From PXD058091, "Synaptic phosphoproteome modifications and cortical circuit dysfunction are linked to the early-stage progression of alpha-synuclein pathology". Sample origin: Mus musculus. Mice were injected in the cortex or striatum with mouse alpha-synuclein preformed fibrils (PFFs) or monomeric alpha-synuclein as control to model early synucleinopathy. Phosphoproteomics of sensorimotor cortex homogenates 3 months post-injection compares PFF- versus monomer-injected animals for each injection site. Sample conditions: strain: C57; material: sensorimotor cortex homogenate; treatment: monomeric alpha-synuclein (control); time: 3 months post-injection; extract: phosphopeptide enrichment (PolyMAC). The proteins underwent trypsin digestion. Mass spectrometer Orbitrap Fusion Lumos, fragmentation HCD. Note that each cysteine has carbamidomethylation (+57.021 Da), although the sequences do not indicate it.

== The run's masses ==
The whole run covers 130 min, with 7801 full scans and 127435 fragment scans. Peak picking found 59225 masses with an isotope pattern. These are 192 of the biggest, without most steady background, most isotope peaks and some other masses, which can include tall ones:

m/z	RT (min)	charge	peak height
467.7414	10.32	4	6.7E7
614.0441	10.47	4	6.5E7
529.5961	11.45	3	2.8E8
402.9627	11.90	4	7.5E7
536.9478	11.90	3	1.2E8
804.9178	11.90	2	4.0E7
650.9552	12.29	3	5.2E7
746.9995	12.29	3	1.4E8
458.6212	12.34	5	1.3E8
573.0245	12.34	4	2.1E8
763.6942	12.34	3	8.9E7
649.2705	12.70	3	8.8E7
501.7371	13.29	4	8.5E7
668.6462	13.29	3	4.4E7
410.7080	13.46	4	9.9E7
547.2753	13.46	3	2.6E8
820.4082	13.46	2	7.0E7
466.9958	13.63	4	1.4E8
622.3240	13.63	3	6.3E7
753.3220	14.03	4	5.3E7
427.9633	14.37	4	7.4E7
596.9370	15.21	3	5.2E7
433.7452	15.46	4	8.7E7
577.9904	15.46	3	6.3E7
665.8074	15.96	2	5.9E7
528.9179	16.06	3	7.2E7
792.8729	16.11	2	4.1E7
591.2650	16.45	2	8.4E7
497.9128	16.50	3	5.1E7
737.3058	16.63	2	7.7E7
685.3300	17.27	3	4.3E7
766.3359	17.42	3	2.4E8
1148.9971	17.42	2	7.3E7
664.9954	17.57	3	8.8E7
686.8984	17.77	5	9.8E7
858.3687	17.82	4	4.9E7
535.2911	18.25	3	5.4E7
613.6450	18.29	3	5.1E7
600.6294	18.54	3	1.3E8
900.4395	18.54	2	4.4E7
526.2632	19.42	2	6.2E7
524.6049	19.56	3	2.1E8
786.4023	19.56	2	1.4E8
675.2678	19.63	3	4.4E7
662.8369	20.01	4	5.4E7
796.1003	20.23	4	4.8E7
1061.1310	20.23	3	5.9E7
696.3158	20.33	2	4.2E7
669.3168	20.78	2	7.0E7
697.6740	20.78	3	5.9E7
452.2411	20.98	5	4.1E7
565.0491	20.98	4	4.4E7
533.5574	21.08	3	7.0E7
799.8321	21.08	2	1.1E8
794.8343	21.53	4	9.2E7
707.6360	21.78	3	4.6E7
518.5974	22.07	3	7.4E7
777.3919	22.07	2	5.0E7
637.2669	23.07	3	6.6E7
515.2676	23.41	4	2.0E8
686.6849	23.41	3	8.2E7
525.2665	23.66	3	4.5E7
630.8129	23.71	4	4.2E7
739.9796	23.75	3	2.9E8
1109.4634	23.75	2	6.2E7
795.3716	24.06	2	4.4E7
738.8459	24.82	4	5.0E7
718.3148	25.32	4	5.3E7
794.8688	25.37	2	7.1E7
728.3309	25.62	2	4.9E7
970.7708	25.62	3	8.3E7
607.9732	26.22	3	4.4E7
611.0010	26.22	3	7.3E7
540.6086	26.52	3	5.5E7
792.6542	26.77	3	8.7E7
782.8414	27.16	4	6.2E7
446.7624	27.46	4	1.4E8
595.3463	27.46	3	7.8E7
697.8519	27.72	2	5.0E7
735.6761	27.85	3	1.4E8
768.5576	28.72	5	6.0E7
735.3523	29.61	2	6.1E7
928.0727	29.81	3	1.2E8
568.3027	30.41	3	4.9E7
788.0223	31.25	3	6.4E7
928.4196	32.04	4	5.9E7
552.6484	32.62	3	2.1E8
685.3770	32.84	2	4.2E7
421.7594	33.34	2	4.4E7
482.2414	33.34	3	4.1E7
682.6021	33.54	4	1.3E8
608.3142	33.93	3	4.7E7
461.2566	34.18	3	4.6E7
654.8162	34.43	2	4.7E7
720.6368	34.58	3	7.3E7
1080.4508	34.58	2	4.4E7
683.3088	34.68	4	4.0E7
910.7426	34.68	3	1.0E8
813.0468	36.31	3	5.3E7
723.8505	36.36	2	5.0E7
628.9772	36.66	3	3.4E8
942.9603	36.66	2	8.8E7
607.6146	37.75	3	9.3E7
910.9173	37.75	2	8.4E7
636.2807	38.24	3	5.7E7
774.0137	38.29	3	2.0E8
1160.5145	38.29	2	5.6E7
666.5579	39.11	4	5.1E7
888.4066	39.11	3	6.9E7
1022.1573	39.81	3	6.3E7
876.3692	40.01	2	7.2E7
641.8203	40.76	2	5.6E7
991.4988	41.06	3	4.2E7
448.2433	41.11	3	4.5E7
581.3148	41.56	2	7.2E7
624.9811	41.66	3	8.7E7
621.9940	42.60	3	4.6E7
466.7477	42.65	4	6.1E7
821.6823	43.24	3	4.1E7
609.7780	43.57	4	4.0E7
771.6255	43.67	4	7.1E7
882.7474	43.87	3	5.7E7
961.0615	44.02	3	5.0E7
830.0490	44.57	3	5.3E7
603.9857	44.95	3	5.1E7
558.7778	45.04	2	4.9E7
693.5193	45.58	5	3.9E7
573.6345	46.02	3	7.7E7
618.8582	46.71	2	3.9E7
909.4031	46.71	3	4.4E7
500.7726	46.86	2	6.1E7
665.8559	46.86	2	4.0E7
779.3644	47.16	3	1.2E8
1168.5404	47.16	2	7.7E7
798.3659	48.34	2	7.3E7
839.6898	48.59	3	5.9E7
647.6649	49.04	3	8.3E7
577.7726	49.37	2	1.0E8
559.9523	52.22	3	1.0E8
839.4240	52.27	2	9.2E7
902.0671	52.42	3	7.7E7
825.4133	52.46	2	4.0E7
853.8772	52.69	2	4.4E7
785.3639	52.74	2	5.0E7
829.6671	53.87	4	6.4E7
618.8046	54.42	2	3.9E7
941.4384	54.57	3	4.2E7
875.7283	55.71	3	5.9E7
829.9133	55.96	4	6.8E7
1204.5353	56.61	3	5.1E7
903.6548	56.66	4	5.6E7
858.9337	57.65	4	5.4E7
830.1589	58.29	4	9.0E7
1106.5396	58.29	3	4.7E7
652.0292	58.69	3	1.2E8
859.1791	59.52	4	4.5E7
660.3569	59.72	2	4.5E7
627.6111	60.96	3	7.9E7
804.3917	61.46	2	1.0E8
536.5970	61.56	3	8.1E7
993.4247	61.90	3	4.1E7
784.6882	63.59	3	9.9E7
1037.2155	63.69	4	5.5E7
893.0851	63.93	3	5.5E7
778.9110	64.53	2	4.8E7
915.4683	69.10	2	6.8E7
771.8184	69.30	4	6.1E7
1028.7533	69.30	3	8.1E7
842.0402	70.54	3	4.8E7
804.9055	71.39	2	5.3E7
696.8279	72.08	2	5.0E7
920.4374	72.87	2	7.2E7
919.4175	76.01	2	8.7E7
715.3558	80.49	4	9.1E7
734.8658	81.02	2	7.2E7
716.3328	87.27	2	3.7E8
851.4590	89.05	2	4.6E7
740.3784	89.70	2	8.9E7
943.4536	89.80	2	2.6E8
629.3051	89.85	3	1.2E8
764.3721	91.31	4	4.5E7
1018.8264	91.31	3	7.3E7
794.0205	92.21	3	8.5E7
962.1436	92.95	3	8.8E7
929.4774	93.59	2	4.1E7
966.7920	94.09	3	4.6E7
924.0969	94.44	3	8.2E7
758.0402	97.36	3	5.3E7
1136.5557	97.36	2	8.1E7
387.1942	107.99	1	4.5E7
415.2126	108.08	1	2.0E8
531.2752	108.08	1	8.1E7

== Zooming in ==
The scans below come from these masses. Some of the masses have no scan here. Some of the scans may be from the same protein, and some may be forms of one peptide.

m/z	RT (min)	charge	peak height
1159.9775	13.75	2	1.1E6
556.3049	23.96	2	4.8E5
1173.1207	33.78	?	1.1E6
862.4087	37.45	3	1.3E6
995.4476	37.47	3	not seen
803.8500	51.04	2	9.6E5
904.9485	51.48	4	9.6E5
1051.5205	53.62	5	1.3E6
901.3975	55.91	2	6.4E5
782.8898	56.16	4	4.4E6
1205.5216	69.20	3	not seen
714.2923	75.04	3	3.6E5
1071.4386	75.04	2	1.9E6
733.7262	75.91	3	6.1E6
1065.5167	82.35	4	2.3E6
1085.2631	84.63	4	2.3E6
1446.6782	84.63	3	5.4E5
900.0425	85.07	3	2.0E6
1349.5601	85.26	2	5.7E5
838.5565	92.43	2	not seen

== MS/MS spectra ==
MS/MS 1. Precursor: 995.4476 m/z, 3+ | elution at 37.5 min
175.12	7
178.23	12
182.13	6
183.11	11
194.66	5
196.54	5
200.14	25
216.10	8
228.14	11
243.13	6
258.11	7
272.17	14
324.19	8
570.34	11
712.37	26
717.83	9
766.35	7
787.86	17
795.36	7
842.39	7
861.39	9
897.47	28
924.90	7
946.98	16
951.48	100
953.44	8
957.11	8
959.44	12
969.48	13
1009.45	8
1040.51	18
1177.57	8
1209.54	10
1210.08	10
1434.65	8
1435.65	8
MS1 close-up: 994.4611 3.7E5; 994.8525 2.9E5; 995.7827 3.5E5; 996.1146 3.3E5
Matched peaks:
175.12: y1
272.17: y2
712.37: y6
969.48: y8
1040.51: y9
1177.57: y10
1434.65: y12
717.83: y12++
228.14: b2
787.86: y14-H3PO4++
324.19: b3-NH3
951.48: b9-H2O
959.44: b18-H3PO4++
200.14: a2
216.10: internal QS
243.13: internal LE
258.11: internal QE
1435.65: y12 isotope
Ranked matches: {"QVLEGQSQVVEDAS[+79.9663]PCHAQEPQSQPR": 0.85}

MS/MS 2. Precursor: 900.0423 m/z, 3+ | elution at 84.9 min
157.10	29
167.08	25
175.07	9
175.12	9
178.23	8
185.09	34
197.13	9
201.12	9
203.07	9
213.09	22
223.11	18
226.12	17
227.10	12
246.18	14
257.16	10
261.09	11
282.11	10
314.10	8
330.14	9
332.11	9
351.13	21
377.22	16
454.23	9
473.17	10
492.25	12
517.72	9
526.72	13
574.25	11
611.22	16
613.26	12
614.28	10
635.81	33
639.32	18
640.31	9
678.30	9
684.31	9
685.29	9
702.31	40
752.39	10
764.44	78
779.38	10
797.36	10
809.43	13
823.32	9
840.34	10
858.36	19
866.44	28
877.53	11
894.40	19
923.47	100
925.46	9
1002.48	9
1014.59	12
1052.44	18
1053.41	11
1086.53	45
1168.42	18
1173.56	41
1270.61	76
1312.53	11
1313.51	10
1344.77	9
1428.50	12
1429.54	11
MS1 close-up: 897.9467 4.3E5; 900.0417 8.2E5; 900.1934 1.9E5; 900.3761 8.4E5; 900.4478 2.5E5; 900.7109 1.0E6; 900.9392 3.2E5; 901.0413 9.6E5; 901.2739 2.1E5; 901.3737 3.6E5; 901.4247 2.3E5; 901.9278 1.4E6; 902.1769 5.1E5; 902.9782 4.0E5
Matched peaks:
246.18: y2
377.22: y3
492.25: y4
639.32: y5
752.39: y6
809.43: y7
866.44: y8
923.47: y9
1086.53: y10
1173.56: y11
1270.61: y12
635.81: y12++
203.07: b2
332.11: b3
574.25: b5
702.31: b7
1168.42: b11
1428.50: b13
314.10: b3-H2O
613.26: b6-H2O
685.29: b7-NH3
858.36: b9-H3PO4
175.07: a2
157.10: internal PS-CO
167.08: internal PS-H2O
185.09: internal PS
213.09: internal PD
227.10: internal EP
257.16: internal KGA
261.09: internal ME
473.17: internal PDME
Ranked matches: {"DSENKGASS[+79.9663]PDMEPSYGGGLFDMVK": 0.75, "DSENKGAS[+79.9663]SPDMEPSYGGGLFDMVK": 0.25}

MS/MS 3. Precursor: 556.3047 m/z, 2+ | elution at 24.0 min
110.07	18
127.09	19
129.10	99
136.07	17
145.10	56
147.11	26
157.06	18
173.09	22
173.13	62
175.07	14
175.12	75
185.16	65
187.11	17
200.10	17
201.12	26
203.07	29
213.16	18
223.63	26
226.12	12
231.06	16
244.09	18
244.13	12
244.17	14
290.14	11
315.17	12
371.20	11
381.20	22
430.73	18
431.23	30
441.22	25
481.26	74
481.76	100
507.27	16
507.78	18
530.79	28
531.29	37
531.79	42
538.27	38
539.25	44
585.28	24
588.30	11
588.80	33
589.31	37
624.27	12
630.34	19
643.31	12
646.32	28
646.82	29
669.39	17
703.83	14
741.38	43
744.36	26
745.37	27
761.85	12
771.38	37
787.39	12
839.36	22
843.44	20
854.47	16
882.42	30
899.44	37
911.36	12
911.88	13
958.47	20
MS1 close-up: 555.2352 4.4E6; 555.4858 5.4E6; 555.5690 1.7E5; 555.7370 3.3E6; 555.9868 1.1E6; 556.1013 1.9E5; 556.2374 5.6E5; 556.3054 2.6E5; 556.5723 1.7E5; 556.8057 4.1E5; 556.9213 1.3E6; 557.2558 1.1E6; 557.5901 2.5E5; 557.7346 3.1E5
Matched peaks:
147.11: y1
585.28: y5
771.38: y7
899.44: y8
213.16: b2
129.10: y1-H2O
882.42: y8-NH3
441.22: y8-H2O++
185.16: a2
136.07: immonium Y
Ranked matches: {"VIQSVSSYTK": 0.90}

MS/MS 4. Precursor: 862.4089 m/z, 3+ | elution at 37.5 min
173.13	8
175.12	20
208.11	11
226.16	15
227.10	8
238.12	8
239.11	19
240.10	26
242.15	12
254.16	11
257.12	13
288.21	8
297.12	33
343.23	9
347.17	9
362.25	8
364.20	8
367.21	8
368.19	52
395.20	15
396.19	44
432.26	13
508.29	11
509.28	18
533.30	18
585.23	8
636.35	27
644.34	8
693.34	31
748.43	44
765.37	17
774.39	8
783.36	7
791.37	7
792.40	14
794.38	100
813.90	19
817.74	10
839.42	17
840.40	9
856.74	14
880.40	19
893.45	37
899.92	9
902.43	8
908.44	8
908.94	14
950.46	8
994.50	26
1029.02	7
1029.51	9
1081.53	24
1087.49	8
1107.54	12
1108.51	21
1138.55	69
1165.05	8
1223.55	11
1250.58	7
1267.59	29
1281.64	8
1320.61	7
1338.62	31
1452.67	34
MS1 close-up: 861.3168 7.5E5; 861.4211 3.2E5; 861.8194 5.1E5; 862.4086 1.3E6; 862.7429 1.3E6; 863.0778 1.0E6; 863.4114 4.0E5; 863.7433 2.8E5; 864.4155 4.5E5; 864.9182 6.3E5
Matched peaks:
175.12: y1
288.21: y2
432.26: y4
533.30: y5
693.34: y6
347.17: y6++
794.38: y7
893.45: y8
994.50: y9
1081.53: y10
1138.55: y11
1267.59: y12
1338.62: y13
1452.67: y14
839.42: y16++
1165.05: y22++
257.12: b2
1250.58: y12-NH3
239.11: b2-H2O
240.10: b2-NH3
297.12: b3-NH3
395.20: b4-H2O
396.19: b4-NH3
508.29: b5-H2O
509.28: b5-NH3
636.35: b6-H2O
226.16: internal PK
242.15: internal LQ
Ranked matches: {"QQGVLQSS[+79.9663]PKNAEGSTVTCTGSIR": 0.80, "QQGVLQS[+79.9663]SPKNAEGSTVTCTGSIR": 0.20}

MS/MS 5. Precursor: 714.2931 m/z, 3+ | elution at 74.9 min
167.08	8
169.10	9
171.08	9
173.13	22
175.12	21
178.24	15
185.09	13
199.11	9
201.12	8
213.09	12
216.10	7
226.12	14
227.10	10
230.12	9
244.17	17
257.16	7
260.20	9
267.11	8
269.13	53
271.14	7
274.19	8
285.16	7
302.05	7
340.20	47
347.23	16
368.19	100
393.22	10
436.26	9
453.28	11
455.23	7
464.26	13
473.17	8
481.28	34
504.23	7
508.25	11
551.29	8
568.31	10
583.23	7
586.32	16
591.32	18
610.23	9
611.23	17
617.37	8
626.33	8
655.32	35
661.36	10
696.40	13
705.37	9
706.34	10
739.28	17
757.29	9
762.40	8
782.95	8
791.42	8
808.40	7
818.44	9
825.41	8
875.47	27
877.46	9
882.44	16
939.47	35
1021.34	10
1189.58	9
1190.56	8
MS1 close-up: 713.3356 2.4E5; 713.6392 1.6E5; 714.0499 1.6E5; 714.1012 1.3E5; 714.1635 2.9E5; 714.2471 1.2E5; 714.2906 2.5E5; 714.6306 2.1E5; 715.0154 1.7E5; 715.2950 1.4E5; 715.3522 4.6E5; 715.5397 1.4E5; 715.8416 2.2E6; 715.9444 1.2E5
Matched peaks:
393.22: y3
508.25: y4
655.32: y5
882.44: y8
939.47: y9
216.10: b3
591.32: y5-CH4SO
808.40: y7-NH3
875.47: y9-CH4SO
757.29: b8-H3PO4
1021.34: b10-H2O
Ranked matches: {"GASS[+79.9663]PDMEPSYGGGLFDM[+15.9949]VK": 0.75, "GASSPDMEPS[+79.9663]YGGGLFDM[+15.9949]VK": 0.05}

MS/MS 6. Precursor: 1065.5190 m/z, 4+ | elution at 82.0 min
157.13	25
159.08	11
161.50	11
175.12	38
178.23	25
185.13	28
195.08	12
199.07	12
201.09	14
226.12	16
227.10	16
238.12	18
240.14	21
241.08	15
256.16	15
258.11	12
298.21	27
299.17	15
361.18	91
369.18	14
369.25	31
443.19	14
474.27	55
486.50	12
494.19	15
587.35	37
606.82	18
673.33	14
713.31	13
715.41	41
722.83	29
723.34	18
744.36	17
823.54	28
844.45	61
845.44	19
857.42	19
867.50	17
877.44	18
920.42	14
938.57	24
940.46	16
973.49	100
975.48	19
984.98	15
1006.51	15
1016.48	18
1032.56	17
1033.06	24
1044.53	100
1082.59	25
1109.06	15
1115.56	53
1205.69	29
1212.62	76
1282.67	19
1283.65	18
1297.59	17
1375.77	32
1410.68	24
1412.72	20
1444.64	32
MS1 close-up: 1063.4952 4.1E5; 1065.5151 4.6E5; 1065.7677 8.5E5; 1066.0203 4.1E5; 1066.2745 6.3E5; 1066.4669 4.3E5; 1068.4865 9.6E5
Matched peaks:
175.12: y1
361.18: y3
474.27: y4
587.35: y5
715.41: y6
844.45: y7
973.49: y8
1044.53: y9
1115.56: y10
1212.62: y11
606.82: y11++
185.13: b2
298.21: b3
369.25: b4
823.54: b8
938.57: b9
867.50: b17++
1032.56: b20++
1282.67: b25++
1410.68: y13-H3PO4
157.13: a2
201.09: internal AE
240.14: internal PAA
256.16: internal ALA
258.11: internal EQ
299.17: internal ALN
1033.06: b20++ isotope
Ranked matches: {"IALALNKVDGPDVALKDSDQVAQSDGEES[+79.9663]PAAEEQLLGER selected as M+1": 0.80, "IALALNKVDGPDVALKDSDQVAQS[+79.9663]DGEESPAAEEQLLGER selected as M+1": 0.05}

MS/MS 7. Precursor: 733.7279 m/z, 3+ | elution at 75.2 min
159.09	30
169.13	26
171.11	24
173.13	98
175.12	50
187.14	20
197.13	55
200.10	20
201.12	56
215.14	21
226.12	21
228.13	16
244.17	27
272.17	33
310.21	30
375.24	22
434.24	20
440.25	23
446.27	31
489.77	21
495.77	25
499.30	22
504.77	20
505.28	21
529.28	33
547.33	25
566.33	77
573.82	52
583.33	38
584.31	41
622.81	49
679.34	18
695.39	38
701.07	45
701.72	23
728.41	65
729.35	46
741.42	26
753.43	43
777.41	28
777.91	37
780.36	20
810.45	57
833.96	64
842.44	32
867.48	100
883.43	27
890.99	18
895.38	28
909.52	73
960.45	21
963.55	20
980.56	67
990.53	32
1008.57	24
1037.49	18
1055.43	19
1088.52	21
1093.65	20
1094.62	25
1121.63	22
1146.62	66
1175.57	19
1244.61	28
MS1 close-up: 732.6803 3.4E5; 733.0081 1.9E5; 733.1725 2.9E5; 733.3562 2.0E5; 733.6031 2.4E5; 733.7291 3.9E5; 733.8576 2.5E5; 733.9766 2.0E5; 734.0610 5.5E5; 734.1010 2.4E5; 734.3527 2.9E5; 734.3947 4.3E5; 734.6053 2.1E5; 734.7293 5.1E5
Matched peaks:
175.12: y1
446.27: y4
583.33: y5
753.43: y7
867.48: y8
434.24: y8++
980.56: y9
1093.65: y10
547.33: y10++
741.42: b6
777.41: y14-H2O++
777.91: y14-NH3++
810.45: b7-H3PO4
1088.52: b9-H2O
504.77: b9-H3PO4++
1121.63: b10-H3PO4
701.07: parent-H3PO4+++
505.28: b9-H3PO4++ isotope
Ranked matches: {"LREQTLS[+79.9663]PTIINGLHSIAR": 0.95}

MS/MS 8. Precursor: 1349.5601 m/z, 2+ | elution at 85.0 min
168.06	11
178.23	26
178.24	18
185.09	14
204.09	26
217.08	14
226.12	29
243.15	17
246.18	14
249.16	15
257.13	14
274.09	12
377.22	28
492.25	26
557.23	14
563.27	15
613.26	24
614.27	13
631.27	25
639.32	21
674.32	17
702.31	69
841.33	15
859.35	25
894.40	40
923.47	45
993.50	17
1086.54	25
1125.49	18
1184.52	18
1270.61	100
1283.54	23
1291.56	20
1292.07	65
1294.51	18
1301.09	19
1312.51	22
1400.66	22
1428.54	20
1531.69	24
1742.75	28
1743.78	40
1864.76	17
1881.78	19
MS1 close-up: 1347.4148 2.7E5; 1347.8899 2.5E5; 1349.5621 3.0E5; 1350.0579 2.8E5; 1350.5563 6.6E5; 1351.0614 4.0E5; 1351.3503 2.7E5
Matched peaks:
246.18: y2
377.22: y3
492.25: y4
639.32: y5
923.47: y9
1086.54: y10
1270.61: y12
1742.75: y16
1292.07: y24++
631.27: b6
702.31: b7
1283.54: y24-NH3++
557.23: b5-NH3
613.26: b6-H2O
185.09: internal PS
217.08: internal SE
243.15: internal NK
Ranked matches: {"DSENKGASS[+79.9663]PDMEPSYGGGLFDMVK": 0.55, "DSENKGAS[+79.9663]SPDMEPSYGGGLFDMVK": 0.30}

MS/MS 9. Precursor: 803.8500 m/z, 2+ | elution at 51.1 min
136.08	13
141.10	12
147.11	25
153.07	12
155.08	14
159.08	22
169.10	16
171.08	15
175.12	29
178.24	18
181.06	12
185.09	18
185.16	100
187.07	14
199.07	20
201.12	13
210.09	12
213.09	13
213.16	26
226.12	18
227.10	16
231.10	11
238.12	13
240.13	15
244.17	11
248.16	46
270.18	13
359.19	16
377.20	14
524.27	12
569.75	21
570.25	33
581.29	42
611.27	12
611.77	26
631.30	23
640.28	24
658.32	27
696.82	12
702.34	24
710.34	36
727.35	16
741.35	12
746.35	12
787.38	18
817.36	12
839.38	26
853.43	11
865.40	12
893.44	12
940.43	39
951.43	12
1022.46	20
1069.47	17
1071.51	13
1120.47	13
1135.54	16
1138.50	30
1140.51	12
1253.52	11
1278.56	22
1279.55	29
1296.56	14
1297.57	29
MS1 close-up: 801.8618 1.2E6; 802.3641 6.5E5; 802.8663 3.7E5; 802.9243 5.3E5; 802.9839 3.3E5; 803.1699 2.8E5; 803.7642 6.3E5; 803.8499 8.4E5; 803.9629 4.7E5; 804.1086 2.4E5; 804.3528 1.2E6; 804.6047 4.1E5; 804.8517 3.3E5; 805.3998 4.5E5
Matched peaks:
147.11: y1
248.16: y2
377.20: y3
524.27: y4
581.29: y5
710.34: y6
839.38: y7
940.43: y8
1069.47: y9
213.16: b2
270.18: b3
359.19: y3-H2O
1138.50: y10-H3PO4
569.75: y10-H3PO4++
1296.56: y12-H3PO4
185.16: a2
Ranked matches: {"VLGTS[+79.9663]ETEEGFETK": 0.95, "VLGT[+79.9663]SETEEGFETK": 0.05}

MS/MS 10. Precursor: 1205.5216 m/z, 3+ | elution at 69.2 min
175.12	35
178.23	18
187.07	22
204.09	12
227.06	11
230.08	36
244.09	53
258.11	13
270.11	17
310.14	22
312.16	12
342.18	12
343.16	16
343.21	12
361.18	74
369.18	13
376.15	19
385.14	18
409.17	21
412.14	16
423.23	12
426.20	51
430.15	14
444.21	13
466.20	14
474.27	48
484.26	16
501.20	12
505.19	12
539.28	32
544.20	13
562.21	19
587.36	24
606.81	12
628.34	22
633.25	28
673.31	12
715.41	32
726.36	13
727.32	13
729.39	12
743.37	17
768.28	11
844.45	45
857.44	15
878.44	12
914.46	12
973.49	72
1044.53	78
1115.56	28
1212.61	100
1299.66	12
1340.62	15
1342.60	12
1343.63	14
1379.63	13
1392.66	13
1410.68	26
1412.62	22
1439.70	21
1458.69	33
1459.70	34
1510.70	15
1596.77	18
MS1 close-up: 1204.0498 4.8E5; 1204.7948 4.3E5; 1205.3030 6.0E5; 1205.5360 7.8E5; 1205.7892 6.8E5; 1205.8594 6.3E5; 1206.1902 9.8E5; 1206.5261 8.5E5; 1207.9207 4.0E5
Matched peaks:
175.12: y1
361.18: y3
474.27: y4
587.36: y5
715.41: y6
844.45: y7
973.49: y8
1044.53: y9
1115.56: y10
1212.61: y11
606.81: y11++
1379.63: y12
369.18: b4
1340.62: b13
1439.70: b14
1410.68: y13-H3PO4
1596.77: y15-H3PO4
466.20: b5-H2O
187.07: internal GE
244.09: internal DQ
258.11: internal EQ
270.11: internal DGP
312.16: internal PDV
343.16: internal DQV
385.14: internal DGPD
Ranked matches: {"VDGPDVALKDSDQVAQS[+79.9663]DGEES[+79.9663]PAAEEQLLGER": 0.98}

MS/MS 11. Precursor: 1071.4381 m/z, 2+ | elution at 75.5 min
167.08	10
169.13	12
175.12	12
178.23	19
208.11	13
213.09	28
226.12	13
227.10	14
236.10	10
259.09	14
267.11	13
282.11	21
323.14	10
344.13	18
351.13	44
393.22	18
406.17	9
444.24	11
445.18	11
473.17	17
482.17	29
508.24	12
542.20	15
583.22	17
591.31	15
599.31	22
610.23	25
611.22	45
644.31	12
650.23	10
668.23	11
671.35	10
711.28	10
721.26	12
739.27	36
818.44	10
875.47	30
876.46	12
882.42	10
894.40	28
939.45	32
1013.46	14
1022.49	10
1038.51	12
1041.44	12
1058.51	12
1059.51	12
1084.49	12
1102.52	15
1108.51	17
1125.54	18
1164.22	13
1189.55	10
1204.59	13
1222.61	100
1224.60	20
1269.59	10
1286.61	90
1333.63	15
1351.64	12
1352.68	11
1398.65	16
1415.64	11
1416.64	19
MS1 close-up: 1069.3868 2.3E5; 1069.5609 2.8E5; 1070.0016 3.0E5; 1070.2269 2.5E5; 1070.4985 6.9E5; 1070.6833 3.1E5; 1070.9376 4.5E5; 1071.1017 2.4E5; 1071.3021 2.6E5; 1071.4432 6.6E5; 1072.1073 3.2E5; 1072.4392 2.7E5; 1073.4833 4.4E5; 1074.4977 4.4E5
Matched peaks:
393.22: y3
508.24: y4
882.42: y8
939.45: y9
1102.52: y10
1189.55: y11
1286.61: y12
1415.64: y13
444.24: y4-CH4SO
591.31: y5-CH4SO
1084.49: y10-H2O
1222.61: y12-CH4SO
1269.59: y12-NH3
1351.64: y13-CH4SO
1416.64: y13 isotope
Ranked matches: {"GASS[+79.9663]PDMEPSYGGGLFDM[+15.9949]VK selected as M+1": 0.75, "GAS[+79.9663]SPDMEPSYGGGLFDM[+15.9949]VK selected as M+1": 0.15}

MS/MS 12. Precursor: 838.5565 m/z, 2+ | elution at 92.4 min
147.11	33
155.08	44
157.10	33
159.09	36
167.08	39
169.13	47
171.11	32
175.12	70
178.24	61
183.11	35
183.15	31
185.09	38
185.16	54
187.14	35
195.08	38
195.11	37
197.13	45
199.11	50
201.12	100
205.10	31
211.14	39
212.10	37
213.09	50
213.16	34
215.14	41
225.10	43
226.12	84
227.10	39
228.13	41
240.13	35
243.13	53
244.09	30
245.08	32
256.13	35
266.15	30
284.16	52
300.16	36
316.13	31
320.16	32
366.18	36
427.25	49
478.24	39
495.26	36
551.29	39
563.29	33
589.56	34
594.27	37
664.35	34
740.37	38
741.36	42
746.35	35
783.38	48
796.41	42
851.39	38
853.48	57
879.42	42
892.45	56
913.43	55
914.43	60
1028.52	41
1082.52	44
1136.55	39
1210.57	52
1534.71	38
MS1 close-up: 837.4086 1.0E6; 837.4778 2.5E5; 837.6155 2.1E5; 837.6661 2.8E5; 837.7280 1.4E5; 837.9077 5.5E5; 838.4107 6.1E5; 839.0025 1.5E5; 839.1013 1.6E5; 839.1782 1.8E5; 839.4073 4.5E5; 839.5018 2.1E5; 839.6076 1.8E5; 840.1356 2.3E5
Matched peaks: no ion series assigned
Ranked matches: no confident match

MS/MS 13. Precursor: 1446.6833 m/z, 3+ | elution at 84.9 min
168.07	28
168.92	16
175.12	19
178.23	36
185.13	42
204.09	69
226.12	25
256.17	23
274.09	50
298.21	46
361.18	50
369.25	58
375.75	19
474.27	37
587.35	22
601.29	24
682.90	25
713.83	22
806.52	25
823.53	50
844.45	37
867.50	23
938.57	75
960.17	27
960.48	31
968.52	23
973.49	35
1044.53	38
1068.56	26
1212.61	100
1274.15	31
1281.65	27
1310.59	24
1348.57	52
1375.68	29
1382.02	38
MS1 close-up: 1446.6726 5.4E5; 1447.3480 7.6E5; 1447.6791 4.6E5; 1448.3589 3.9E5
Relative to scan 10, the neutral mass is about 723.49 Da heavier. Recurring here: scan 10's y1, y3, y4, y5, y7, y8, y9 and y11.
Matched peaks:
175.12: y1
361.18: y3
474.27: y4
587.35: y5
844.45: y7
973.49: y8
1044.53: y9
1212.61: y11
185.13: b2
298.21: b3
369.25: b4
823.53: b8
938.57: b9
867.50: b17++
968.52: b19++
1281.65: y12-H3PO4
806.52: b8-NH3
256.17: internal ALA
Ranked matches: {"IALALNKVDGPDVALKDSDQVAQS[+79.9663]DGEES[+79.9663]PAAEEQLLGER": 0.85, "IALALNKVDGPDVALKDS[+79.9663]DQVAQSDGEES[+79.9663]PAAEEQLLGER": 0.05}

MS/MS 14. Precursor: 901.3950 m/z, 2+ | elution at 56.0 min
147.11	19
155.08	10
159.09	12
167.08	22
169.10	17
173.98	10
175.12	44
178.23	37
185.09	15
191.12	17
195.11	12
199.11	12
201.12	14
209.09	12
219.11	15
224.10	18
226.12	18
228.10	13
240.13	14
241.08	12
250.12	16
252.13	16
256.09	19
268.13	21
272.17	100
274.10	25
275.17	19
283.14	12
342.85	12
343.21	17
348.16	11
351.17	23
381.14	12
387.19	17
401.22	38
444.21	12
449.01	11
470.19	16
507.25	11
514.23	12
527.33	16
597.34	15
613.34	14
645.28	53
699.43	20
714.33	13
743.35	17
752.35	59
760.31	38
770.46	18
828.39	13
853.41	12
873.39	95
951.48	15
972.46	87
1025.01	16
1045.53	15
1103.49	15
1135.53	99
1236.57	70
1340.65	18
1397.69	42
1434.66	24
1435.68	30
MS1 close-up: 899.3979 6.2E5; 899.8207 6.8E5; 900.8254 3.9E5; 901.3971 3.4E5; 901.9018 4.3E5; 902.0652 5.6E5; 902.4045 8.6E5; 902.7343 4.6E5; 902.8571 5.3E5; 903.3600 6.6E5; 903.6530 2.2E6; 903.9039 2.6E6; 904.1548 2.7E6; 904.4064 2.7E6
Matched peaks:
175.12: y1
272.17: y2
401.22: y3
645.28: y5
760.31: y6
873.39: y7
972.46: y8
1135.53: y9
1236.57: y10
1434.66: y12
201.12: b2
752.35: y13-H3PO4++
199.11: internal PT
Ranked matches: {"VTS[+79.9663]PTTYVLDEDEPR": 0.90}

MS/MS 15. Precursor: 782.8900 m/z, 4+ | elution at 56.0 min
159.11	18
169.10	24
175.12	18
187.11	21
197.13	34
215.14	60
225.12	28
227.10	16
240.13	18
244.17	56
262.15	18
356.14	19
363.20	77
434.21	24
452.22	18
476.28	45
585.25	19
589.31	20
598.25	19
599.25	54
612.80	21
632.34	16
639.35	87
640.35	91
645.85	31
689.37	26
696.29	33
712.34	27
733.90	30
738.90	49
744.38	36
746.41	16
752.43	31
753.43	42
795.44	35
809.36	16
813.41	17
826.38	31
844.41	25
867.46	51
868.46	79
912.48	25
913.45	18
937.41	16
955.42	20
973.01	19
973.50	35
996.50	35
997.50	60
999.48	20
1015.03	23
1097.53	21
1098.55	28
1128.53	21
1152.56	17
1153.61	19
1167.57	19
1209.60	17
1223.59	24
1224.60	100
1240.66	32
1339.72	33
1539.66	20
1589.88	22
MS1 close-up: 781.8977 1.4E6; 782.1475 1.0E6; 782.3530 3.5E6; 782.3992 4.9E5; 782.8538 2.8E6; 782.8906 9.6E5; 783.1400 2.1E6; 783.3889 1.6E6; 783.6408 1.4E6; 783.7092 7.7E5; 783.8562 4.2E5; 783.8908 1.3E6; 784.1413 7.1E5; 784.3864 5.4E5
Matched peaks:
244.17: y2
599.25: y5
712.34: y6
826.38: y7
955.42: y8
1539.66: y13
1152.56: y20++
187.11: b2
912.48: b9
1240.66: b12
1339.72: b13
738.90: b14++
1589.88: b15
795.44: b15++
973.01: b18++
937.41: y8-H2O
169.10: b2-H2O
1015.03: b19-NH3++
159.11: a2
356.14: internal PEE
585.25: internal PEETQ
973.50: b18++ isotope
Ranked matches: {"VSIQSRPGSSQLVHIPEETQENISTS[+79.9663]PK": 0.80, "VSIQSRPGSSQLVHIPEETQENIS[+79.9663]TSPK": 0.05}

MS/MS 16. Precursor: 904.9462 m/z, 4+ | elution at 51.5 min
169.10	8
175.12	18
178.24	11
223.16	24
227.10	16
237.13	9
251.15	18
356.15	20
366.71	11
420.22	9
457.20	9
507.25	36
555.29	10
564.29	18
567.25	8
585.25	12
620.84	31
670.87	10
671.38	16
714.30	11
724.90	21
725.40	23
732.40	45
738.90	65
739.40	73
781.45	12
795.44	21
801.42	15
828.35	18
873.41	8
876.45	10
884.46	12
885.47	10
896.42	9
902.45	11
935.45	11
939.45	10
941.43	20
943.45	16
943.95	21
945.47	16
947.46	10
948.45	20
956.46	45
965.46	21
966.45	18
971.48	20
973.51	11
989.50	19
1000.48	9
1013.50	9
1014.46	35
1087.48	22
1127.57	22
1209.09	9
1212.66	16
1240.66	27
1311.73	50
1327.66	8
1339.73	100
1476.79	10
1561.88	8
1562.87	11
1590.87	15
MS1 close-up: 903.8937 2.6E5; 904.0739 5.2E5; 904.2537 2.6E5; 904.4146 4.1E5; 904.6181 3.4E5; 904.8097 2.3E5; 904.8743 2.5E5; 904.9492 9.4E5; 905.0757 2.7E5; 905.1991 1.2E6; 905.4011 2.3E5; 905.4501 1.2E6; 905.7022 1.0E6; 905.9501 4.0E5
Matched peaks:
175.12: y1
420.22: y4
507.25: y5
732.40: y7
366.71: y7++
1087.48: y10
1014.46: y18++
873.41: y23+++
671.38: b6
1127.57: b11
564.29: b11++
1240.66: b12
620.84: b12++
1339.73: b13
1476.79: b14
738.90: b14++
795.44: b15++
1209.09: b22++
801.42: y8-H3PO4
902.45: y9-H3PO4
989.50: y10-H3PO4
828.35: y15-NH3++
965.46: y18-H3PO4++
169.10: b2-H2O
555.29: b11-H2O++
1212.66: a12
1311.73: a13
223.16: internal HI-CO
227.10: internal PE
237.13: internal VH
251.15: internal HI
356.15: internal PEE
585.25: internal PEETQ
714.30: internal PEETQE
739.40: b14++ isotope
Ranked matches: {"VSIQSRPGSSQLVHIPEETQENISTS[+79.9663]PKSSSAR": 0.90}

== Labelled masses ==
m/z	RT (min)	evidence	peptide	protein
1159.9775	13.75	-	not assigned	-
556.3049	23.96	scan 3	VIQSVSSYTK	Dnajc6
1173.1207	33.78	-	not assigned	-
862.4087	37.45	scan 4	QQGVLQSS[+79.9663]PKNAEGSTVTCTGSIR (site uncertain)	Plppr4
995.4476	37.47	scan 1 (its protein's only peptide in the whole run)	QVLEGQSQVVEDAS[+79.9663]PCHAQEPQSQPR	Accs (rests on one peptide)
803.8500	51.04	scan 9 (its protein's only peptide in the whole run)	VLGTS[+79.9663]ETEEGFETK (site uncertain)	Rab11fip5 (rests on one peptide)
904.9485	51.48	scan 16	VSIQSRPGSSQLVHIPEETQENISTS[+79.9663]PKSSSAR	Plppr4
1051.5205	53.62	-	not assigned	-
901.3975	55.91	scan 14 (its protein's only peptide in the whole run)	VTS[+79.9663]PTTYVLDEDEPR	Agtpbp1 (rests on one peptide)
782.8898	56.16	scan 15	VSIQSRPGSSQLVHIPEETQENISTS[+79.9663]PK (site uncertain)	Plppr4
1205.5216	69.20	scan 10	VDGPDVALKDSDQVAQS[+79.9663]DGEES[+79.9663]PAAEEQLLGER	Sec31a
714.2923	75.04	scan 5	GASS[+79.9663]PDMEPSYGGGLFDM[+15.9949]VK (site uncertain)	Dnajc6
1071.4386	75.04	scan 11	GASS[+79.9663]PDMEPSYGGGLFDM[+15.9949]VK selected as M+1 (site uncertain)	Dnajc6
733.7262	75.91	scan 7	LREQTLS[+79.9663]PTIINGLHSIAR	Sec31a
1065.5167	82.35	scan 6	IALALNKVDGPDVALKDSDQVAQSDGEES[+79.9663]PAAEEQLLGER selected as M+1 (site uncertain)	Sec31a
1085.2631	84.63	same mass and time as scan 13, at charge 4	IALALNKVDGPDVALKDSDQVAQS[+79.9663]DGEES[+79.9663]PAAEEQLLGER (site uncertain)	Sec31a
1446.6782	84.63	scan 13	IALALNKVDGPDVALKDSDQVAQS[+79.9663]DGEES[+79.9663]PAAEEQLLGER (site uncertain)	Sec31a
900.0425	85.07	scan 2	DSENKGASS[+79.9663]PDMEPSYGGGLFDMVK (site uncertain)	Dnajc6
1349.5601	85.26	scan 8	DSENKGASS[+79.9663]PDMEPSYGGGLFDMVK (site uncertain)	Dnajc6
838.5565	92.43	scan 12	not assigned	-

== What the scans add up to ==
- Scans 2, 3, 5, 8 and 11: 3 peptides of Auxilin (Dnajc6, Q80TZ3). These scans cover residues 28-52 and 77-86 of its 938 residues.
- Scans 4, 15 and 16: 3 peptides of Phospholipid phosphatase-related protein type 4 (Plppr4, Q7TME0). These scans cover residues 524-556 and 587-610 of its 766 residues.
- Scans 6, 7, 10 and 13: 3 peptides of Protein transport protein Sec31A (Sec31a, Q3UPL0). These scans cover residues 503-542 and 1167-1185 of its 1230 residues.